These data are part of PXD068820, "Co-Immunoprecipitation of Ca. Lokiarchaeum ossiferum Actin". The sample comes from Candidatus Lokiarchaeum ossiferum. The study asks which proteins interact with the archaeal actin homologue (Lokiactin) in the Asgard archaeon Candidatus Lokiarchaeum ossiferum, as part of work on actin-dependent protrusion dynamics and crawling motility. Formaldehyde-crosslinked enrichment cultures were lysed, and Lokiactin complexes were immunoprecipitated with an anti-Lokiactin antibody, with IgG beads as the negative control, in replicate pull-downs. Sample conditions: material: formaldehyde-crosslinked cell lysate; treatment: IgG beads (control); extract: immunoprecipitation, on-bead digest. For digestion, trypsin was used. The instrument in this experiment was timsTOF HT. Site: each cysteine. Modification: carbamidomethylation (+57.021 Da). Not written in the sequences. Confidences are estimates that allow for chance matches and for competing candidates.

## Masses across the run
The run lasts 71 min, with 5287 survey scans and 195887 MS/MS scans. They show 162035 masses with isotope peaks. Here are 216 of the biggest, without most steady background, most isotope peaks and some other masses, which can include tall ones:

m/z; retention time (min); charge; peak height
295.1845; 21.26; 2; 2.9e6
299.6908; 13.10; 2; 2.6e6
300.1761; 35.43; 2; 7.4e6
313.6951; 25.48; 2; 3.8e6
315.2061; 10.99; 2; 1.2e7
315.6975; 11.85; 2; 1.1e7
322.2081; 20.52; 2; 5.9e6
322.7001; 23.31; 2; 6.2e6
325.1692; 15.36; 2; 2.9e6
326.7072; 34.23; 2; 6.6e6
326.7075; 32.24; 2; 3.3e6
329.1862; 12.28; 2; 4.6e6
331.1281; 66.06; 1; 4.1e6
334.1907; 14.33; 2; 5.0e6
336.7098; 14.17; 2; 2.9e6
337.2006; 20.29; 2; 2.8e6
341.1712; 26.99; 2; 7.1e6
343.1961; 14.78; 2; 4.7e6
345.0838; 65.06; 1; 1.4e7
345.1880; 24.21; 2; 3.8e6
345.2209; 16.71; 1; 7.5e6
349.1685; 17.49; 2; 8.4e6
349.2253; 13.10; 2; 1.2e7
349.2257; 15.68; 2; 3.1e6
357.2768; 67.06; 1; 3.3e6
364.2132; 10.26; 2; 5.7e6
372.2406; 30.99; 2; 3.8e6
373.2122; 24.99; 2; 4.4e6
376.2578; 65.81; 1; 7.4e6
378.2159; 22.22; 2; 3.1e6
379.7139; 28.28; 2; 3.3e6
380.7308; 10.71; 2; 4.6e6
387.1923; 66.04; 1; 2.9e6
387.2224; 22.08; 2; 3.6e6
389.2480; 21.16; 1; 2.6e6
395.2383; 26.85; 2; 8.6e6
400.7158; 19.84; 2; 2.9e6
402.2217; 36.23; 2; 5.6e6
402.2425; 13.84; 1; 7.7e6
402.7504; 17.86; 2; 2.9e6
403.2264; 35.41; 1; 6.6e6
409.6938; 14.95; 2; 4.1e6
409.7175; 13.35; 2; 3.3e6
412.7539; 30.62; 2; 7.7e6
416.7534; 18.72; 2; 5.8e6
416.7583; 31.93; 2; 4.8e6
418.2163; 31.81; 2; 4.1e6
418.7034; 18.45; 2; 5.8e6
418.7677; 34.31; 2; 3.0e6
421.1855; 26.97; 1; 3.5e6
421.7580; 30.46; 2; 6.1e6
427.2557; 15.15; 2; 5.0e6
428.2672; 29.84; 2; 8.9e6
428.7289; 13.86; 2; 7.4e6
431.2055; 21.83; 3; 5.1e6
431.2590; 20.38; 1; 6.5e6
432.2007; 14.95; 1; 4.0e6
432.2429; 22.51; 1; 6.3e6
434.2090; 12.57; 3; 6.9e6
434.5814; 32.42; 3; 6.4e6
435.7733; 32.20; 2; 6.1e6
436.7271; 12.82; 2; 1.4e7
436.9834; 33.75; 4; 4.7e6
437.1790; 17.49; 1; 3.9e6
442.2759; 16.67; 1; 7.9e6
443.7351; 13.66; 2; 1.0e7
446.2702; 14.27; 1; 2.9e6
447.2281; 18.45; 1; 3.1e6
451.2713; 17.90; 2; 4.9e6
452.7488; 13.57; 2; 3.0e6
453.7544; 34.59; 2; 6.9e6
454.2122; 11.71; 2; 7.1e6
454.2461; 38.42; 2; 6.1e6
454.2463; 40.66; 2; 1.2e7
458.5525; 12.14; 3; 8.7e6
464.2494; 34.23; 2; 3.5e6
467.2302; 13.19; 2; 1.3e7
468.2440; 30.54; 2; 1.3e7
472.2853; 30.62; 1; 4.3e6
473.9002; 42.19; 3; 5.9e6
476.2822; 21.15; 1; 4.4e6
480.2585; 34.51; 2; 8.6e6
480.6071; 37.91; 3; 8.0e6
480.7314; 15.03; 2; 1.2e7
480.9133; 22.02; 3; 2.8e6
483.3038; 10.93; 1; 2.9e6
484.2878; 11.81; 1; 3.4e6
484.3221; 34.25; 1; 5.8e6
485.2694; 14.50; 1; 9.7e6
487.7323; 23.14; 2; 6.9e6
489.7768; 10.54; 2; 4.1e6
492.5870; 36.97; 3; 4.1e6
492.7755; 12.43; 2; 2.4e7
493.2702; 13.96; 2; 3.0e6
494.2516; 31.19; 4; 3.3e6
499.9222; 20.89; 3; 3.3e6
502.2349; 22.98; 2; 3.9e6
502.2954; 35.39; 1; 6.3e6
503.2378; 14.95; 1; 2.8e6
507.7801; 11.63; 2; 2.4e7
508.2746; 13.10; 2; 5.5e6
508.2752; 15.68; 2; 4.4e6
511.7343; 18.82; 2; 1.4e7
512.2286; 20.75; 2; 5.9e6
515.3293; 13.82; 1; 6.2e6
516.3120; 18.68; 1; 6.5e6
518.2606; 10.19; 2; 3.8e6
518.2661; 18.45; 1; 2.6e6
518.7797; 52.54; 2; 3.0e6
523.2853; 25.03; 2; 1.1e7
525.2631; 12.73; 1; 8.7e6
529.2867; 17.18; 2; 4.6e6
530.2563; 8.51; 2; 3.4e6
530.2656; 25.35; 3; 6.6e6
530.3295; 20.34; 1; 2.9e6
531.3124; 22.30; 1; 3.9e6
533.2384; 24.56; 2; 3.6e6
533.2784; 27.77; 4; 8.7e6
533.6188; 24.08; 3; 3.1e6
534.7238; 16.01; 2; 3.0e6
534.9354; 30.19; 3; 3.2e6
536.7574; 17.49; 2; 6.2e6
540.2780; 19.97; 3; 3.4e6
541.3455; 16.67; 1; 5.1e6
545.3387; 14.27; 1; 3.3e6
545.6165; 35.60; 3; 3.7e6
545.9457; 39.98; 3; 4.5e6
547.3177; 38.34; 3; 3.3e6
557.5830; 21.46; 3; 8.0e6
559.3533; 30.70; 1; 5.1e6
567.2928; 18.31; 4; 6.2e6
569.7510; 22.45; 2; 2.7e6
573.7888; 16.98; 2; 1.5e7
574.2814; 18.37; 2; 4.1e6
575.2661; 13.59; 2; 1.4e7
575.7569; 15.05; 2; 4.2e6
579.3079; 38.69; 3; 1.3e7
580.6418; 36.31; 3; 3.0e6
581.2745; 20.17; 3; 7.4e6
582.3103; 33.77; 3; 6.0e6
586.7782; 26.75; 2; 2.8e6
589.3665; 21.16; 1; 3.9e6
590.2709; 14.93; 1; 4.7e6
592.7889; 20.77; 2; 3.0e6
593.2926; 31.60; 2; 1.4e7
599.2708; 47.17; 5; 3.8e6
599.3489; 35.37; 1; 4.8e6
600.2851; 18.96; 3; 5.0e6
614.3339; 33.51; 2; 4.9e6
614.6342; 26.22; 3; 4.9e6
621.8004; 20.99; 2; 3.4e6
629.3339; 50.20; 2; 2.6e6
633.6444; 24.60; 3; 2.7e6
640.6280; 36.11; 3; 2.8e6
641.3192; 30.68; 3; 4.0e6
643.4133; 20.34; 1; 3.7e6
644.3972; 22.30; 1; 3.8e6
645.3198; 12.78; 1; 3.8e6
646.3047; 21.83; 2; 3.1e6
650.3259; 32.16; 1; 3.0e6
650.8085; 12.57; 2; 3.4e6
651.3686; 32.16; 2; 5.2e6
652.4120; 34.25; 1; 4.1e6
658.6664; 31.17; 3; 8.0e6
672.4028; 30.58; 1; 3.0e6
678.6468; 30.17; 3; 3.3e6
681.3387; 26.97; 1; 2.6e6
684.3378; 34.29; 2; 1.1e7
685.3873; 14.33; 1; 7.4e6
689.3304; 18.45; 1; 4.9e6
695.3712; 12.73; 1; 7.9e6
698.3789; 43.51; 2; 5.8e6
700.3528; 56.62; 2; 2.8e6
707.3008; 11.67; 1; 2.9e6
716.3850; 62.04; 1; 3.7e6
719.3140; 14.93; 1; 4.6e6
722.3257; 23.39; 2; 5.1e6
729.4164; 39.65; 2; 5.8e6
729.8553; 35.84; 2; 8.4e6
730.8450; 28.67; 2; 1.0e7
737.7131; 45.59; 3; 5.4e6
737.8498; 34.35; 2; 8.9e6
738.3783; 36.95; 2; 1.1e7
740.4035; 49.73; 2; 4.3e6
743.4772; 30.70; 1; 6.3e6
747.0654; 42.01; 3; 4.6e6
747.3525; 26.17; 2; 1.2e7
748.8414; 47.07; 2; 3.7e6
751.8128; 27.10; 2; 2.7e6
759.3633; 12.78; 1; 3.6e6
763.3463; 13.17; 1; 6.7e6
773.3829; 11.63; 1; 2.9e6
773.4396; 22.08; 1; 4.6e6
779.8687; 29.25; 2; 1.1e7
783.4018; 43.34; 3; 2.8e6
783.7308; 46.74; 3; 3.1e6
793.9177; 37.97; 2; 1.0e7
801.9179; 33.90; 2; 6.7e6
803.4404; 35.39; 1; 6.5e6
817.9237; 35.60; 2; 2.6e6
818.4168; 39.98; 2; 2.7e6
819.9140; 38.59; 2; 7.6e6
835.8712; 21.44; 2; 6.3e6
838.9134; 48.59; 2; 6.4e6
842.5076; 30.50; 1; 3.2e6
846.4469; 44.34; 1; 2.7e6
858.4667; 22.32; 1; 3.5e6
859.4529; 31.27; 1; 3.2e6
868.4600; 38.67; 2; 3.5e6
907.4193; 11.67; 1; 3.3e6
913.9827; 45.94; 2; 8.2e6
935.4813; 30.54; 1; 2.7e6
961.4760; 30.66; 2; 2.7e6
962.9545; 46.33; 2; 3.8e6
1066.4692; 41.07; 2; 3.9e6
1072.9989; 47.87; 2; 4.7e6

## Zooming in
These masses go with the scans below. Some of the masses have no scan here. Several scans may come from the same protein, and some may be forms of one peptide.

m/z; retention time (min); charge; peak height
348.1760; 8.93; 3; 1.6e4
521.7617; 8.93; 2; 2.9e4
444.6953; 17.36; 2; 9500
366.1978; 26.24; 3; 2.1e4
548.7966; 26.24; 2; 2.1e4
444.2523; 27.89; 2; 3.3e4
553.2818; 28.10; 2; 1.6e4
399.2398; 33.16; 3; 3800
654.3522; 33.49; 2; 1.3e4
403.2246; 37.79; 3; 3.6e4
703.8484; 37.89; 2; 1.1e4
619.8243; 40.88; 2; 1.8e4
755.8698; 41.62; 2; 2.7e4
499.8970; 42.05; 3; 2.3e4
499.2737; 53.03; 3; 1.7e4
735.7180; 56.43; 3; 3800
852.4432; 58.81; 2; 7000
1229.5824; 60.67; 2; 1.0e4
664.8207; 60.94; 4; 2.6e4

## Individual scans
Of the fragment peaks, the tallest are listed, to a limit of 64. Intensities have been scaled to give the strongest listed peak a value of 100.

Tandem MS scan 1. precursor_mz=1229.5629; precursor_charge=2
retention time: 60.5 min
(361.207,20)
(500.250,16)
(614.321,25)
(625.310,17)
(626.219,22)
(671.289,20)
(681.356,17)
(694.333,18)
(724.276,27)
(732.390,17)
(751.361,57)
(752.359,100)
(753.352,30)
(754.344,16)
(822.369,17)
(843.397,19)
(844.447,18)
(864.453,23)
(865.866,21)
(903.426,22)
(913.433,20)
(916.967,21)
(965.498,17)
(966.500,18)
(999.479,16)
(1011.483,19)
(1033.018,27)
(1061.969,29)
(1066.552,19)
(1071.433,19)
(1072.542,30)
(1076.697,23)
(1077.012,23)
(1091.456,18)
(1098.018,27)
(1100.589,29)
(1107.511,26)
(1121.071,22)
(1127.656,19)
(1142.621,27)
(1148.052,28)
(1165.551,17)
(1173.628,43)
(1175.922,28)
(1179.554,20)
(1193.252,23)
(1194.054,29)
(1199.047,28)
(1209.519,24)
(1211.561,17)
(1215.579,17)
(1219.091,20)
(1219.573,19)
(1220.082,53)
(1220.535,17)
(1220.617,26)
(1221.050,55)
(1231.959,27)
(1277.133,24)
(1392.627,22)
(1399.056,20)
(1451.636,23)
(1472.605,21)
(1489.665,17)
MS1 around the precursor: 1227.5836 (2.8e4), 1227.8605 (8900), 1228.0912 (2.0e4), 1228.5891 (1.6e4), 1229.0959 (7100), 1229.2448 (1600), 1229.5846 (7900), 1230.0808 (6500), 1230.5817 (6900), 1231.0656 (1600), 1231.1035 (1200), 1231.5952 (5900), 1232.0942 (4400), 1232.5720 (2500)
Best hit: YINNTFSEEYMTTLGADFVDK (probable, 90%)
From: GTP-binding protein (NEF87_004000, A0ABY6HW30)
Annotated peaks:
y3	361.207
y6	694.333
y7	751.361
b6	753.352
b7-H2O	822.369
y8	864.453
y9	965.498
y9+i	966.500
y10	1066.552
y11-H2O	1179.554
parent-H2O^2	1220.535
parent-NH3^2	1221.050
y13	1489.665

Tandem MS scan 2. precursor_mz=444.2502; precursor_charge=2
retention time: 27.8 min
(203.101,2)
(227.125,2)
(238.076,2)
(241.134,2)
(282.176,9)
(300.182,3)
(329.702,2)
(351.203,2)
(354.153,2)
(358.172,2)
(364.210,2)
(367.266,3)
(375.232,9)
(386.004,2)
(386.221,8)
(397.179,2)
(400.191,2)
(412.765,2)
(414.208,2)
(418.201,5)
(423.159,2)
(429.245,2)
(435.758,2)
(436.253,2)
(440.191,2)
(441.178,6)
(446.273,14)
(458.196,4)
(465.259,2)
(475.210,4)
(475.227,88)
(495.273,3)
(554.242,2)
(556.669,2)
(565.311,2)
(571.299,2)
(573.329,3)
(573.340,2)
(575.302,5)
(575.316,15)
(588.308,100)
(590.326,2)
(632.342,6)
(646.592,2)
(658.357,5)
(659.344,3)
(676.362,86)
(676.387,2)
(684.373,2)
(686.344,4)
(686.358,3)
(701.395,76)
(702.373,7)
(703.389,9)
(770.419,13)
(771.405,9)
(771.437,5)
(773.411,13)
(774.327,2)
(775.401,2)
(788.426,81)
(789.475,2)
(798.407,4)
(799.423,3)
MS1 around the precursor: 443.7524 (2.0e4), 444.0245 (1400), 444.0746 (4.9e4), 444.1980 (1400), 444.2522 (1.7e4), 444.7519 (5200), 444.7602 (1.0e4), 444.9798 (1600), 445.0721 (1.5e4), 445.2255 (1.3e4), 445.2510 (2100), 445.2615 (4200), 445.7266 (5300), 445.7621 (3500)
Best hit: VSLIGNER (probable, 95%)
From: GTP-binding protein (NEF87_004000, A0ABY6HW30)
Annotated peaks:
b3-H2O	282.176
y6^2	351.203
y3-H2O	400.191
y3	418.201
y4-NH3	458.196
y4	475.227
y5	588.308
y6-NH3	684.373
y6	701.395
y7-H2O	770.419
y7-NH3	771.405
y7	788.426

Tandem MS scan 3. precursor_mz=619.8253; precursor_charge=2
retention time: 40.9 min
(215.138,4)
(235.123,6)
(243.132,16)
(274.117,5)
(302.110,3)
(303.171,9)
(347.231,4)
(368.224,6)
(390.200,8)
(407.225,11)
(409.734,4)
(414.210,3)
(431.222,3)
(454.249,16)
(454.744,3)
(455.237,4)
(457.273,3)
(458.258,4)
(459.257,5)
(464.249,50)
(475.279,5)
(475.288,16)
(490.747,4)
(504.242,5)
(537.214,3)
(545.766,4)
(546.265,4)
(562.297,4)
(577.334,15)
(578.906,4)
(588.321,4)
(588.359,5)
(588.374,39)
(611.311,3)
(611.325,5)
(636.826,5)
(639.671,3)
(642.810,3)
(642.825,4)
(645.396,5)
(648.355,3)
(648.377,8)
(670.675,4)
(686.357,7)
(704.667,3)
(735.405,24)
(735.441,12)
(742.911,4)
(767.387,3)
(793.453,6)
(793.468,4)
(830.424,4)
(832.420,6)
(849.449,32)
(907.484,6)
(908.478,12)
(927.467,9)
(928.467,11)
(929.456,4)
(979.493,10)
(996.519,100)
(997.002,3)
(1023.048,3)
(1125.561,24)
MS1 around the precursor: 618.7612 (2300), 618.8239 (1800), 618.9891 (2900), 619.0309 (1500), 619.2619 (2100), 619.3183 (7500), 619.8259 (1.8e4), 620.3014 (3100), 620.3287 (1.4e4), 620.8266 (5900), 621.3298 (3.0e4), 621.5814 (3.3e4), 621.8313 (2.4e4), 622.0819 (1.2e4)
Best hit: IQ[+0.9840]FNSAIGPYK (confident, 99%)
From: Glutamate dehydrogenase (NEF87_004433, A0ABY6HX95)
Annotated peaks:
a2	215.138
b2	243.132
b3	390.200
y3	407.225
y4	464.249
b4	504.242
y5	577.334
parent-NH3^2	611.311
y6	648.377
y7	735.405
b8	832.420
y8	849.449
b9	929.456
y9-NH3	979.493
y9	996.519
y10	1125.561

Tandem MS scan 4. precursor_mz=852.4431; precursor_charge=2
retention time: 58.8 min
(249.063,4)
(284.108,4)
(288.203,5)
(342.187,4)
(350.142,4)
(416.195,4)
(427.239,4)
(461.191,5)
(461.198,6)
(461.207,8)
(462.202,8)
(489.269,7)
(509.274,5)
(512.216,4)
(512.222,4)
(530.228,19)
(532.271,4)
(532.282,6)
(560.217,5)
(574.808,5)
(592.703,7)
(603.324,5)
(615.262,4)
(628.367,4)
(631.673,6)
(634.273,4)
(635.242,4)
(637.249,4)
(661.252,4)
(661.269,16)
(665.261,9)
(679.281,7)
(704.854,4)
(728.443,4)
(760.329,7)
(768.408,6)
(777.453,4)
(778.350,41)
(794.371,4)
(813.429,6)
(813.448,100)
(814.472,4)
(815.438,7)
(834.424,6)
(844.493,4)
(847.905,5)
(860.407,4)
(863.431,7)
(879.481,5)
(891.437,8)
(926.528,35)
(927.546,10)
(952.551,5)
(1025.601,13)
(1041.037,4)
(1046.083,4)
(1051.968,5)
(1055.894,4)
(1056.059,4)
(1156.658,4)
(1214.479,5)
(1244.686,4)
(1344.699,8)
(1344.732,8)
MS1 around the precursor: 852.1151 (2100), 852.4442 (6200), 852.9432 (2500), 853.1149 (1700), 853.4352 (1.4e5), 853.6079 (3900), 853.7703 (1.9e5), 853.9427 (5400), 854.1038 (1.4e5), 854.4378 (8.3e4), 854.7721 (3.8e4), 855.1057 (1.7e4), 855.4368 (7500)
Best hit: DMITSMVLPLNPSSAK (probable, 90%)
From: Uncharacterized protein (NEF87_001880, A0ABY6HQ04)
Annotated peaks:
b4	461.207
y5	489.269
internal PLNPS	509.274
b5-H2O	530.228
b6-H2O	661.269
b6	679.281
b7	778.350
y8	813.448
b8	891.437
y9	926.528
y10	1025.601
y13	1344.732

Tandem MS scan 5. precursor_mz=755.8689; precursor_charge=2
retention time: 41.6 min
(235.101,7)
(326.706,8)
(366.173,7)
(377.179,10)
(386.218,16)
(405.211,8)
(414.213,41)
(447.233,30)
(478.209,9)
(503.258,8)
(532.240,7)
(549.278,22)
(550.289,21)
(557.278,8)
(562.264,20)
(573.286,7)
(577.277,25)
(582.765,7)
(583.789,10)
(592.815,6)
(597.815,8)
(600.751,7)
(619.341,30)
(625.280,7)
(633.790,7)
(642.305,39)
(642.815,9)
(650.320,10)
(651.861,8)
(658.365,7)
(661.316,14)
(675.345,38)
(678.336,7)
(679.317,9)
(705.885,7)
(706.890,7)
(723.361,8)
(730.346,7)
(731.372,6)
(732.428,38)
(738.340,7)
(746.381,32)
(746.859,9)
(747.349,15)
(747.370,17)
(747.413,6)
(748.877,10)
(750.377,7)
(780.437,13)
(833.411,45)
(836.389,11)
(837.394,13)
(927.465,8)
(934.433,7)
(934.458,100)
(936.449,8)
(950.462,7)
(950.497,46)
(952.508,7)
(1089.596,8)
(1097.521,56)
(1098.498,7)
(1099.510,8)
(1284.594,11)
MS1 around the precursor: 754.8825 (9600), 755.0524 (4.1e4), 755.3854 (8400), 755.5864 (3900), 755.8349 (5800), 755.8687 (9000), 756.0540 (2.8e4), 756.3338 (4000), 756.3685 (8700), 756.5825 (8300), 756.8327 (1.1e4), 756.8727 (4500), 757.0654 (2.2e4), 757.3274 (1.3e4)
Best hit: AGVWYTSAIDGGSAR (confident, 99%)
From: pyruvate synthase (NEF87_002875, A0ABY6HSU5)
Annotated peaks:
a4	386.218
b4	414.213
y5	447.233
y6	562.264
b5	577.277
y12-NH3^2	633.790
y12^2	642.305
y7	675.345
b6	678.336
y8	746.381
parent-H2O^2	746.859
parent-NH3^2	747.349
y9	833.411
b8	836.389
y10	934.458
y11	1097.521

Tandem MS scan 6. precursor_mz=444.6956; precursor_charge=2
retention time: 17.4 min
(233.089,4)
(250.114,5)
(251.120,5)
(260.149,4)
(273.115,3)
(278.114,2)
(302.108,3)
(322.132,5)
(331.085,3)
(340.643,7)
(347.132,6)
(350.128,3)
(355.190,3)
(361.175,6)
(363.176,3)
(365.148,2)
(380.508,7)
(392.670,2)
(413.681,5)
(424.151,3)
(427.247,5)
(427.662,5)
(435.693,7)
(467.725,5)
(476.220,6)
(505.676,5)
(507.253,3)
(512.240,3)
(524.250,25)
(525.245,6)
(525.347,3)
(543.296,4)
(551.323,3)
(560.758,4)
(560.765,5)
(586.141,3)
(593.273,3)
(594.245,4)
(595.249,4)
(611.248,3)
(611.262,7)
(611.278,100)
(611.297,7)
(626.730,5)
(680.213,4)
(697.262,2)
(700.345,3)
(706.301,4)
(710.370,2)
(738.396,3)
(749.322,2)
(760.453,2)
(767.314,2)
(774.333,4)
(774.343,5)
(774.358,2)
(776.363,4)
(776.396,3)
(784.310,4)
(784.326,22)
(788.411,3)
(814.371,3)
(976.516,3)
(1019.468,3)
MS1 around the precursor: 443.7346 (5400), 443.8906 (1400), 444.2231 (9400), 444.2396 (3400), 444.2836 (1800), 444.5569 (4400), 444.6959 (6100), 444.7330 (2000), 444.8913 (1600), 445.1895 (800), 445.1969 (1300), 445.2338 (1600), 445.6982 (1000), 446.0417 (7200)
Best hit: NYSYADR (likely, 75%) / anything else (unlikely, 25%)
From: Uncharacterized protein (NEF87_001880, A0ABY6HQ04), if the peptide is right
Annotated peaks:
a2	250.114
y2-NH3	273.115
b2	278.114
b3-H2O	347.132
b3	365.148
parent-H2O^2	435.693
y4	524.250
y5-H2O	593.273
y5-NH3	594.245
y5	611.278
y6	774.343

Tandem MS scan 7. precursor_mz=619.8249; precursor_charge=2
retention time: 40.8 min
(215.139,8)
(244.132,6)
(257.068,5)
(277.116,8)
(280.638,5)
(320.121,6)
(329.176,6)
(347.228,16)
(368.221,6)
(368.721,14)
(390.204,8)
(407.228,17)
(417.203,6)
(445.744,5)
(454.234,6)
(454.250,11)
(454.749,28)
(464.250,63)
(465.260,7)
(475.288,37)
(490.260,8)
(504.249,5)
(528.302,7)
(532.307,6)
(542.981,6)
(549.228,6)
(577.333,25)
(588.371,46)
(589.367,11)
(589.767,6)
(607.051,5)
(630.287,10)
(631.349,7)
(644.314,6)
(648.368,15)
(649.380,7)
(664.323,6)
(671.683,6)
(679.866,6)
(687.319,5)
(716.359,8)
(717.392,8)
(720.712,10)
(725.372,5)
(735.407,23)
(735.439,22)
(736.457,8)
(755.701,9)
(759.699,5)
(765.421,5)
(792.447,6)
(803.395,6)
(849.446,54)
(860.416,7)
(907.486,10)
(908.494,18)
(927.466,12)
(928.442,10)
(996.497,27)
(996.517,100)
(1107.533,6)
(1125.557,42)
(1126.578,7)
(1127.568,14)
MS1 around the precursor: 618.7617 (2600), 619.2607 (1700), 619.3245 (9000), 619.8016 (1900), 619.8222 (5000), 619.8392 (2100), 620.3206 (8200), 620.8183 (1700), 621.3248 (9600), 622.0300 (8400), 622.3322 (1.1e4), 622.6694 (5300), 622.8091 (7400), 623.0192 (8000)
The same precursor as scan 3 and at about the same time. The peaks in common include that scan's y3, y4, y5, y6, y7, y8, y9 and y10.
Best hit: IQ[+0.9840]FNSAIGPYK (confident, 99%)
From: Glutamate dehydrogenase (NEF87_004433, A0ABY6HX95)
Annotated peaks:
a2	215.139
internal Q[+0.9840]F	277.116
b3	390.204
y3	407.228
y4	464.250
b4	504.249
y5	577.333
y6-NH3	631.349
b6-H2O	644.314
y6	648.368
y7-H2O	717.392
y7	735.407
y8	849.446
y9	996.517
y10-H2O	1107.533
y10	1125.557

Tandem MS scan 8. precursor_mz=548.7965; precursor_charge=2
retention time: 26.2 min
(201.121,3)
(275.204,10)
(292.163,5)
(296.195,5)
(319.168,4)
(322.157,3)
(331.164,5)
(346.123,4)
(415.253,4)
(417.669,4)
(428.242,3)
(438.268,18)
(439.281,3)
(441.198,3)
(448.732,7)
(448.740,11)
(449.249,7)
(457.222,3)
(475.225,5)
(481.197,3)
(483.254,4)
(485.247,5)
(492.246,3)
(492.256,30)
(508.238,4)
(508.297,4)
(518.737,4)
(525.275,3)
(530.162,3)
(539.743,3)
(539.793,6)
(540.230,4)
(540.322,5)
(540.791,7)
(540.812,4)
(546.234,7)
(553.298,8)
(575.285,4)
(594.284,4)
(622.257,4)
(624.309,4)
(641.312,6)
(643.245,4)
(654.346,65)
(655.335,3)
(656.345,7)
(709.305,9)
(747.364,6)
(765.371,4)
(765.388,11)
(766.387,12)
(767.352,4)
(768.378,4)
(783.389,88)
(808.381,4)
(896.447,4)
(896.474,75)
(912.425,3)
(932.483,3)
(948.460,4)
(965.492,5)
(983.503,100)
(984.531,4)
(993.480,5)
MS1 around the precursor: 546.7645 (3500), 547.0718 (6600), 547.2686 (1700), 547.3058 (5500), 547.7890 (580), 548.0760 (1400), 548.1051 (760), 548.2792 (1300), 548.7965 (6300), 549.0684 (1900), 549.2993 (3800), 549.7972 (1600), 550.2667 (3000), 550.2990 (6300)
Best hit: LSLETDYKK (confident, 99%)
From: pyruvate synthase (NEF87_002875, A0ABY6HSU5)
Annotated peaks:
b2	201.121
internal YK	292.163
b3-H2O	296.195
internal ETD	346.123
y3	438.268
y7^2	448.740
y8-H2O^2	483.254
y8^2	492.256
internal TDYK	508.238
parent-H2O^2	539.793
y4	553.298
b6-H2O	641.312
y5	654.346
y6-H2O	765.371
y6	783.389
y7	896.474
y8-H2O	965.492
y8	983.503

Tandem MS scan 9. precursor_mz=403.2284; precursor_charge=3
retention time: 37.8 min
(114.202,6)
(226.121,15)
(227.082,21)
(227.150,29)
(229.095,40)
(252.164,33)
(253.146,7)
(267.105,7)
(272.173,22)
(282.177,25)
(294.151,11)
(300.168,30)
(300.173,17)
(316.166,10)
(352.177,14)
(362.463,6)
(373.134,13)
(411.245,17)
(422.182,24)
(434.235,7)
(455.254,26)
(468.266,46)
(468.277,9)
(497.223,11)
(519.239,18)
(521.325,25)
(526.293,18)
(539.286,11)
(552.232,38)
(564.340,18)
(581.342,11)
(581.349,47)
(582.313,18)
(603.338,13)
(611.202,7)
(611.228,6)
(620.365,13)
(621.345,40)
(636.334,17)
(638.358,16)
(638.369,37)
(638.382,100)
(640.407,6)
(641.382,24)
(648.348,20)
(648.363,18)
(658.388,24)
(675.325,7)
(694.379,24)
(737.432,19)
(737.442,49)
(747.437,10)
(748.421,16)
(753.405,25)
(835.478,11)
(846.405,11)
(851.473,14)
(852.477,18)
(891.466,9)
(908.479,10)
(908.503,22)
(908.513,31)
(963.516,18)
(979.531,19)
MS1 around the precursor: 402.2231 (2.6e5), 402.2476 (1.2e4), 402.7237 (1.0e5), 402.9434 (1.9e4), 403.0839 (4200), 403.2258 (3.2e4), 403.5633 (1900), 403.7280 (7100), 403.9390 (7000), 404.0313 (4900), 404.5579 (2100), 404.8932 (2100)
Best hit: LWGNVGIGHVR (confident, 99%)
From: Amidophosphoribosyltransferase (purF, A0ABY6I124)
Annotated peaks:
y4-NH3^2	226.121
a2	272.173
b2	300.173
y3	411.245
y4	468.266
y10-NH3^2	539.286
y5	581.349
y6-NH3	621.345
y6	638.369
y7	737.442
y8	851.473
y9-NH3	891.466
y9	908.503

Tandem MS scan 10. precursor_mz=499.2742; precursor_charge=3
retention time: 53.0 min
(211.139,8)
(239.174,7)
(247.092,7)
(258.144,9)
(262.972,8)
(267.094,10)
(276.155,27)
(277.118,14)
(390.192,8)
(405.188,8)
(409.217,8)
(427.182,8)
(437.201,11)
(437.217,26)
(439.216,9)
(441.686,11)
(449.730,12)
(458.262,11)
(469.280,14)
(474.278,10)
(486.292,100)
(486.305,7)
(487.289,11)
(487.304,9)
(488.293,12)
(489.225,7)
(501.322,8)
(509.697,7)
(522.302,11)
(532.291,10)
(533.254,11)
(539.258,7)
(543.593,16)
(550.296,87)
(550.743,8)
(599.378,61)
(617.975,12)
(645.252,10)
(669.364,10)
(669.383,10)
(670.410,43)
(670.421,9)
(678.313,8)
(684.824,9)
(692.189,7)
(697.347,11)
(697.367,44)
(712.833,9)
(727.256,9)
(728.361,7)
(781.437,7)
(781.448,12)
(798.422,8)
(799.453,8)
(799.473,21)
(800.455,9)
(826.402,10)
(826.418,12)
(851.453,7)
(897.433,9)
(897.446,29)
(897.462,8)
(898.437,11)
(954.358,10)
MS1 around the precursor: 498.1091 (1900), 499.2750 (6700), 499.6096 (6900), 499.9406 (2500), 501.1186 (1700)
Best hit: EHGLLFEALPLEK (confident, 99%)
From: Amidophosphoribosyltransferase (purF, A0ABY6I124)
Annotated peaks:
y2-H2O	258.144
y2	276.155
internal FE	277.118
a4	409.217
b4	437.217
y4	486.292
a5	522.302
b5-H2O	532.291
b5	550.296
y5	599.378
y6	670.410
b6	697.367
y7-H2O	781.448
y7	799.453
b7	826.402
b8	897.446

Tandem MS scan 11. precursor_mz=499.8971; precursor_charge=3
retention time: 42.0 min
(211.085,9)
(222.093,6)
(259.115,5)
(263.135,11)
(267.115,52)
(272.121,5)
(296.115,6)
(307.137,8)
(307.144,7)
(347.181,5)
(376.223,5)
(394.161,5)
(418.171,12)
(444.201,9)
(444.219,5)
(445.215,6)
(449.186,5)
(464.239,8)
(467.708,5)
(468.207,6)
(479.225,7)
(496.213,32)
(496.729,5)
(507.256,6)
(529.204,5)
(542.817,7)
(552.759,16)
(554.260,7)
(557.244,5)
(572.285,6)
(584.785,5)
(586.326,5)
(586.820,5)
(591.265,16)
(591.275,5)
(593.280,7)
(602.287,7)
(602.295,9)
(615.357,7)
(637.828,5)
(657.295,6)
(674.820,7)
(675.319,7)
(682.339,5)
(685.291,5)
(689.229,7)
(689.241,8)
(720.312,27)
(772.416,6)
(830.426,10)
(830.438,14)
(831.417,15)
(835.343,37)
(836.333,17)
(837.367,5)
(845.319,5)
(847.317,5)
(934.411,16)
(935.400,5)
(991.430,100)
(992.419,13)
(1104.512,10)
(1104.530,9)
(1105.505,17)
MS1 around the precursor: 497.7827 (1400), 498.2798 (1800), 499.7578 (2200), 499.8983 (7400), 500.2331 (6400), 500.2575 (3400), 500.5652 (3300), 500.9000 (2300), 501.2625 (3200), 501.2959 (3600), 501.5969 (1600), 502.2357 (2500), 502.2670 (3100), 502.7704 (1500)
Best hit: MYVIGVDEFHCK (confident, 99%)
From: pyruvate synthase (NEF87_002875, A0ABY6HSU5)
Annotated peaks:
a2	267.115
y2	307.144
internal YVI	376.223
y6^2	418.171
y3	444.201
y7^2	467.708
y8^2	496.213
b4	507.256
internal DEFH	529.204
y9^2	552.759
y4	591.275
y10-H2O^2	593.280
y10^2	602.295
y11-H2O^2	674.820
y11-NH3^2	675.319
y5	720.312
y6	835.343
y7	934.411
y8	991.430
y9	1104.512

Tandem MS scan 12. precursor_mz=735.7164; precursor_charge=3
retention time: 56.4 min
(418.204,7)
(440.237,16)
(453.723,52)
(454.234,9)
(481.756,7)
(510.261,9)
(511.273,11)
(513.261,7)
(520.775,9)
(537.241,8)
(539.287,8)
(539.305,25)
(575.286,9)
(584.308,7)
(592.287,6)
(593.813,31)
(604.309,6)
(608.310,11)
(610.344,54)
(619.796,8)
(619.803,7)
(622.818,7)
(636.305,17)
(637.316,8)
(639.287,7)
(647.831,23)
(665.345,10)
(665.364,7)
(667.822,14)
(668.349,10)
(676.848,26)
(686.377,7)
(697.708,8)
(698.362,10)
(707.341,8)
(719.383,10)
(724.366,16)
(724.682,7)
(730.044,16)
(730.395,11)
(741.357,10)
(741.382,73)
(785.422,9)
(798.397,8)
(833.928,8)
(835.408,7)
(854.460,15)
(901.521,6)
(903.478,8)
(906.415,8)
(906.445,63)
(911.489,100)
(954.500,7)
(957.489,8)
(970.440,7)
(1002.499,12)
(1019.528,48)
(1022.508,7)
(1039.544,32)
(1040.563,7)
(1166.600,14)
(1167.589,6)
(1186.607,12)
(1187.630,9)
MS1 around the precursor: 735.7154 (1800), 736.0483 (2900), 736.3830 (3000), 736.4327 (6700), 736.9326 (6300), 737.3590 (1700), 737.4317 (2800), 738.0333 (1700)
Best hit: NPSTHVAQAIFQGLMAVQHR (confident, 99%)
From: Amidophosphoribosyltransferase (purF, A0ABY6I124)
Annotated peaks:
b8^2	418.204
y3	440.237
b9^2	453.723
b10^2	510.261
b5	537.241
y4	539.305
b11-NH3^2	575.286
y10^2	593.813
y5	610.344
b6	636.305
b12^2	647.831
b13-NH3^2	667.822
b7	707.341
y6-NH3	724.366
parent-NH3^3	730.044
y6	741.382
y14^2	785.422
b15^2	798.397
b16^2	833.928
b8	835.408
y7	854.460
y16^2	903.478
b9	906.445
y8	911.489
b10-NH3	1002.499
b10	1019.528
y9-NH3	1022.508
y9	1039.544
b11	1166.600
y10	1186.607

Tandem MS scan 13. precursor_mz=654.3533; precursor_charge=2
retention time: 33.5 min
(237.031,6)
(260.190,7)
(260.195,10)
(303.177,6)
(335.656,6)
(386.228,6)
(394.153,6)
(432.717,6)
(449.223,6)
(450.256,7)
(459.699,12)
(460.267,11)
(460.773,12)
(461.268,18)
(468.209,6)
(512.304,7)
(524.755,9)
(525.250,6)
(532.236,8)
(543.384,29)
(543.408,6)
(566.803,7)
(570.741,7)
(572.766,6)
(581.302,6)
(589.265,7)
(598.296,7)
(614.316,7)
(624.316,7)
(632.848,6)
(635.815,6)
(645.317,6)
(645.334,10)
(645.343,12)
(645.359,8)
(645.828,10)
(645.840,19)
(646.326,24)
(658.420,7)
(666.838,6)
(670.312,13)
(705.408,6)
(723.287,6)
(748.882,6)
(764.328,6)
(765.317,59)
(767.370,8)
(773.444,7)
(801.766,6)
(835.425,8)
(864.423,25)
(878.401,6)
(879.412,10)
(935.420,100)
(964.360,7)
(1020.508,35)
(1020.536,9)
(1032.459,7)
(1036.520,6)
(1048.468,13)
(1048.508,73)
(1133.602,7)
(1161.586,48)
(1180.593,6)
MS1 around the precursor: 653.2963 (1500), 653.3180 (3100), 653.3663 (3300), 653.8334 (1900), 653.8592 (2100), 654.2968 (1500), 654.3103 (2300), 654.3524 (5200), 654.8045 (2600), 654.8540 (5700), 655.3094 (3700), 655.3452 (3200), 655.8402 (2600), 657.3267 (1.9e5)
Best hit: NYTRDDIGILK (confident, 99%)
From: GTP-binding protein (NEF87_004000, A0ABY6HW30)
Annotated peaks:
y2	260.195
b8-NH3^2	459.699
b8^2	468.209
b9^2	524.755
y5	543.384
b10^2	581.302
parent-H2O^2	645.343
parent-NH3^2	645.840
y6	658.420
b6	765.317
y7	773.444
b7	878.401
b8	935.420
a9	1020.508
b9	1048.508
a10	1133.602
b10	1161.586

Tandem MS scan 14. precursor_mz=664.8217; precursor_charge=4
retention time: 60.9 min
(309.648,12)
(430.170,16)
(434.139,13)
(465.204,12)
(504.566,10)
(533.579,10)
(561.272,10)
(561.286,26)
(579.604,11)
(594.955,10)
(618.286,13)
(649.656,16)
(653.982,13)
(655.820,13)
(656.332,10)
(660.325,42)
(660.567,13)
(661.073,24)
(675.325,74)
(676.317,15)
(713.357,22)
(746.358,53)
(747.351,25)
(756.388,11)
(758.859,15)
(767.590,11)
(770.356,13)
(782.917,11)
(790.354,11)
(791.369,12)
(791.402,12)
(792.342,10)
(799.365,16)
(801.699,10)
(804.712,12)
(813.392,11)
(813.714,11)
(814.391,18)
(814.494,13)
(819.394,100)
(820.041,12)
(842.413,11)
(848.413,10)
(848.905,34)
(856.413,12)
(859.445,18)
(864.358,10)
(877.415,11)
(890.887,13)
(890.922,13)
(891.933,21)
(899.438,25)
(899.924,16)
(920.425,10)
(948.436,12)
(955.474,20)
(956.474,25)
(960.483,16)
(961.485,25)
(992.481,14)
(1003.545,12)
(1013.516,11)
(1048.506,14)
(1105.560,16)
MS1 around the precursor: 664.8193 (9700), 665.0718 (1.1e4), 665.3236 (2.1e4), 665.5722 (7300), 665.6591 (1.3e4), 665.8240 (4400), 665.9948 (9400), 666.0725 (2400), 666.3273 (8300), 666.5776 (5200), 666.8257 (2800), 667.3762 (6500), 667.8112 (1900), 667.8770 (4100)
Best hit: no reliable match

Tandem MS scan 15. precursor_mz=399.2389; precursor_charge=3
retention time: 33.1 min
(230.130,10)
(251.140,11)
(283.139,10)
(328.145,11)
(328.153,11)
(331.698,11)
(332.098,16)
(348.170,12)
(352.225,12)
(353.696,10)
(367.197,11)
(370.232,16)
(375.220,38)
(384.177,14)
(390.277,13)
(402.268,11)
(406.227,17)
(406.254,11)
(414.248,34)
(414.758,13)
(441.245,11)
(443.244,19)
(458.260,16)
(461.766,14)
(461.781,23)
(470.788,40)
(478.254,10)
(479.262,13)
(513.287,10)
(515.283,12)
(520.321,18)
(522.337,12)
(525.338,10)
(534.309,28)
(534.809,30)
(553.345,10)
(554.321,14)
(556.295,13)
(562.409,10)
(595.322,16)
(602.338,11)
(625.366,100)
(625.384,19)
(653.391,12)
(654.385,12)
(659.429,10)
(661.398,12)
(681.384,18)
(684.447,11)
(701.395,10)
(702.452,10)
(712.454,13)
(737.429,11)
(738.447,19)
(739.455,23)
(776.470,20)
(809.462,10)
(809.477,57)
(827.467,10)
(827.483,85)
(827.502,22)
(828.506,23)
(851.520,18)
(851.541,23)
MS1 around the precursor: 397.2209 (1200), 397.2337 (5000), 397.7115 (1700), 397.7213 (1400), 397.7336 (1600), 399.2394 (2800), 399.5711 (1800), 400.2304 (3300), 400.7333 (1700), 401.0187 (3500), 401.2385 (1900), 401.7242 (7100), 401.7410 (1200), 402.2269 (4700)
Best hit: KTDLILHLDK (probable, 95%)
From: Photosystem I iron-sulfur center (NEF87_002028, A0ABY6HQG3)
Annotated peaks:
b3-NH3	328.153
y3	375.220
b4	458.260
internal LHLD	479.262
y9^2	534.309
y9^2+i	534.809
b5-NH3	554.321
y5	625.366
y6	738.447
y7	851.541

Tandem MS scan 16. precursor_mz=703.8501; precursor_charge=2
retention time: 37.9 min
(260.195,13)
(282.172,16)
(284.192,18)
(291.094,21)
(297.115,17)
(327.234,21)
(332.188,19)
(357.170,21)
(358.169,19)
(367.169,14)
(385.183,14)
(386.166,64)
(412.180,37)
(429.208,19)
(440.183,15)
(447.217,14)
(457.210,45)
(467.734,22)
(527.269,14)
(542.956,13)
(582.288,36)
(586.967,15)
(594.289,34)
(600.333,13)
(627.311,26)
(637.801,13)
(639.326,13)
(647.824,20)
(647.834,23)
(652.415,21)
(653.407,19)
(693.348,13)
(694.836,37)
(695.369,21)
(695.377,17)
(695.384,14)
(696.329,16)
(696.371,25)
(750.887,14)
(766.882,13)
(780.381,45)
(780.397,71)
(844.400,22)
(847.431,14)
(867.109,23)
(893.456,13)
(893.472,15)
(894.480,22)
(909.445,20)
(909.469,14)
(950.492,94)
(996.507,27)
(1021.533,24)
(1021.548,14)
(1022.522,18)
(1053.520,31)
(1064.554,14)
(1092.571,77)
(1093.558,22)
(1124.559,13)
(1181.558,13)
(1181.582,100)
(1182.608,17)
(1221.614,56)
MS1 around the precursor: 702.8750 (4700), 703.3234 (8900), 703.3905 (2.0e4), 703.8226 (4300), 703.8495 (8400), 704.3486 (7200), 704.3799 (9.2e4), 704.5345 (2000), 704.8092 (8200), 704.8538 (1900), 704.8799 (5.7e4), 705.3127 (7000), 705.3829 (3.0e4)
Best hit: GQEAAGISVFDANK (confident, 99%)
From: Amidophosphoribosyltransferase (purF, A0ABY6I124)
Annotated peaks:
b3-H2O	297.115
y3	332.188
a4	358.169
b4	386.166
y4-H2O	429.208
b5-NH3	440.183
y4	447.217
b5	457.210
y5	594.289
b7	627.311
y6	693.348
parent-H2O^2	694.836
b8-H2O	696.329
y7	780.381
y8	893.472
y9	950.492
y10	1021.533
y11	1092.571
y12	1221.614

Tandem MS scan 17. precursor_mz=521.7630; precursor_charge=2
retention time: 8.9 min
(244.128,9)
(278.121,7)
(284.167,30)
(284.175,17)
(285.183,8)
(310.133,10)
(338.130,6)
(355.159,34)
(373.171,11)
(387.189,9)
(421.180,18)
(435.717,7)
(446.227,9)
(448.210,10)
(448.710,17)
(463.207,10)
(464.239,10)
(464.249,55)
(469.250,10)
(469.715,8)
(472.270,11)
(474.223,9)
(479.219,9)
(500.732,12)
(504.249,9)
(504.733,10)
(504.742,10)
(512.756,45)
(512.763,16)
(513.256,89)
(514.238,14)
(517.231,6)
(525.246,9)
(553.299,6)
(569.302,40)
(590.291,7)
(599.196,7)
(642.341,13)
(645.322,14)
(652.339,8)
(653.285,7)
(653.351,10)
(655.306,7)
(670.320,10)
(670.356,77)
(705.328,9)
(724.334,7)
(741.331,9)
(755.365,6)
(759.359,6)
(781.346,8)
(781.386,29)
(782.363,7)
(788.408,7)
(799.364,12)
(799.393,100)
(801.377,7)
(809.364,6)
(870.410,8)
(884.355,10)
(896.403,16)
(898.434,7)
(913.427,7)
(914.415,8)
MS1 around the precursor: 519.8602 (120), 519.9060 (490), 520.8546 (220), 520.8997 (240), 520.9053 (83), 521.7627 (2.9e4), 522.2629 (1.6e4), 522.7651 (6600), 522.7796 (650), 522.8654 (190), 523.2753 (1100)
Best hit: DKETGEVHK (confident, 99%)
From: pyruvate synthase (NEF87_002875, A0ABY6HSU5)
Annotated peaks:
b2	244.128
y2	284.175
b3-H2O	355.159
b3	373.171
internal TGEV	387.189
a4	446.227
b8^2	448.710
y8^2	464.249
b4	474.223
parent-H2O^2	512.756
parent-NH3^2	513.256
y5	569.302
y6-H2O	652.339
y6	670.356
b7-H2O	741.331
b7	759.359
y7-H2O	781.386
y7-NH3	782.363
y7	799.393
b8	896.403

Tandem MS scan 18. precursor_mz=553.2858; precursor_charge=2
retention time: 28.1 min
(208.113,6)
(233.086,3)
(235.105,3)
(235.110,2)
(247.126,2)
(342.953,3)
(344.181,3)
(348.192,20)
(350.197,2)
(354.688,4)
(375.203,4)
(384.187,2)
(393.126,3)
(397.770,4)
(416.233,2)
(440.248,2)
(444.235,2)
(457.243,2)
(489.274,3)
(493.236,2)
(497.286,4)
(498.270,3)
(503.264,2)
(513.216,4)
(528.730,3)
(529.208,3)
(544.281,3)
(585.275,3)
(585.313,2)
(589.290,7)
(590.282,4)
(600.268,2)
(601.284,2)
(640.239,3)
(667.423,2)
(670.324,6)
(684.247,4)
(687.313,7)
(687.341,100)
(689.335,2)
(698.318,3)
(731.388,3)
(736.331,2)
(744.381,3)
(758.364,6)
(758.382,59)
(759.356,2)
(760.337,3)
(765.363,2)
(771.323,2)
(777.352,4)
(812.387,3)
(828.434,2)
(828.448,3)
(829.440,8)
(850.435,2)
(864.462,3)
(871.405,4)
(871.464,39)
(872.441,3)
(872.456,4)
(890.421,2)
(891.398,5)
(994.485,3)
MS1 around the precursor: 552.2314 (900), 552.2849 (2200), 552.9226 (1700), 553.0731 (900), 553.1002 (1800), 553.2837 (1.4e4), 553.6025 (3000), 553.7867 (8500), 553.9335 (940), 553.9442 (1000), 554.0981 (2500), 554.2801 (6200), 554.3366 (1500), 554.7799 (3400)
Best hit: SFIAPSQAER (confident, 99%)
From: Amidophosphoribosyltransferase (purF, A0ABY6I124)
Annotated peaks:
b2	235.110
y6^2	344.181
b3	348.192
y3	375.203
internal APSQ	384.187
b5-H2O	498.270
y4	503.264
parent-H2O^2	544.281
b6-H2O	585.313
y5	590.282
y6-NH3	670.324
y6	687.341
y7	758.382
y8	871.464

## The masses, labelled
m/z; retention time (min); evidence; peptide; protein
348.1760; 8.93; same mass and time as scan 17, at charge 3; DKETGEVHK; pyruvate synthase (A0ABY6HSU5)
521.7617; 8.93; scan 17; DKETGEVHK; pyruvate synthase (A0ABY6HSU5)
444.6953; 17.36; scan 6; NYSYADR (uncertain); Uncharacterized protein (A0ABY6HQ04), if the peptide is right
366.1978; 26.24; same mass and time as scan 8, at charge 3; LSLETDYKK; pyruvate synthase (A0ABY6HSU5)
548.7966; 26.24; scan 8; LSLETDYKK; pyruvate synthase (A0ABY6HSU5)
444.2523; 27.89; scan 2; VSLIGNER; GTP-binding protein (A0ABY6HW30)
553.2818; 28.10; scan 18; SFIAPSQAER; purF
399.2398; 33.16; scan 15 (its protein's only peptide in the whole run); KTDLILHLDK; Photosystem I iron-sulfur center (A0ABY6HQG3) (rests on one peptide)
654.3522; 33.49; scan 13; NYTRDDIGILK; GTP-binding protein (A0ABY6HW30)
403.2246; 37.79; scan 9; LWGNVGIGHVR; purF
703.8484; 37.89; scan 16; GQEAAGISVFDANK; purF
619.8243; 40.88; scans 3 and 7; IQ[+0.9840]FNSAIGPYK; Glutamate dehydrogenase (A0ABY6HX95)
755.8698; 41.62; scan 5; AGVWYTSAIDGGSAR; pyruvate synthase (A0ABY6HSU5)
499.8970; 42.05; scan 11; MYVIGVDEFHCK; pyruvate synthase (A0ABY6HSU5)
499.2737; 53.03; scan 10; EHGLLFEALPLEK; purF
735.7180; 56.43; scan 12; NPSTHVAQAIFQGLMAVQHR; purF
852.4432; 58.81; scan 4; DMITSMVLPLNPSSAK; Uncharacterized protein (A0ABY6HQ04)
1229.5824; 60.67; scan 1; YINNTFSEEYMTTLGADFVDK; GTP-binding protein (A0ABY6HW30)
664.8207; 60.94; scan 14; unlabelled; -

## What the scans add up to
- Scans 1, 2 and 13: 3 peptides of GTP-binding protein (NEF87_004000, A0ABY6HW30). These scans cover residues 7-14 and 24-55 of its 185 residues.
- Scans 5, 8, 11 and 17: 4 peptides of pyruvate synthase (NEF87_002875, A0ABY6HSU5). These scans cover residues 203-211, 229-243, 285-296 and 310-318 of its 326 residues.
- Scans 9, 10, 12, 16 and 18: 5 peptides of Amidophosphoribosyltransferase (purF, A0ABY6I124). These scans cover residues 25-58, 65-77, 81-91 and 341-350 of its 495 residues.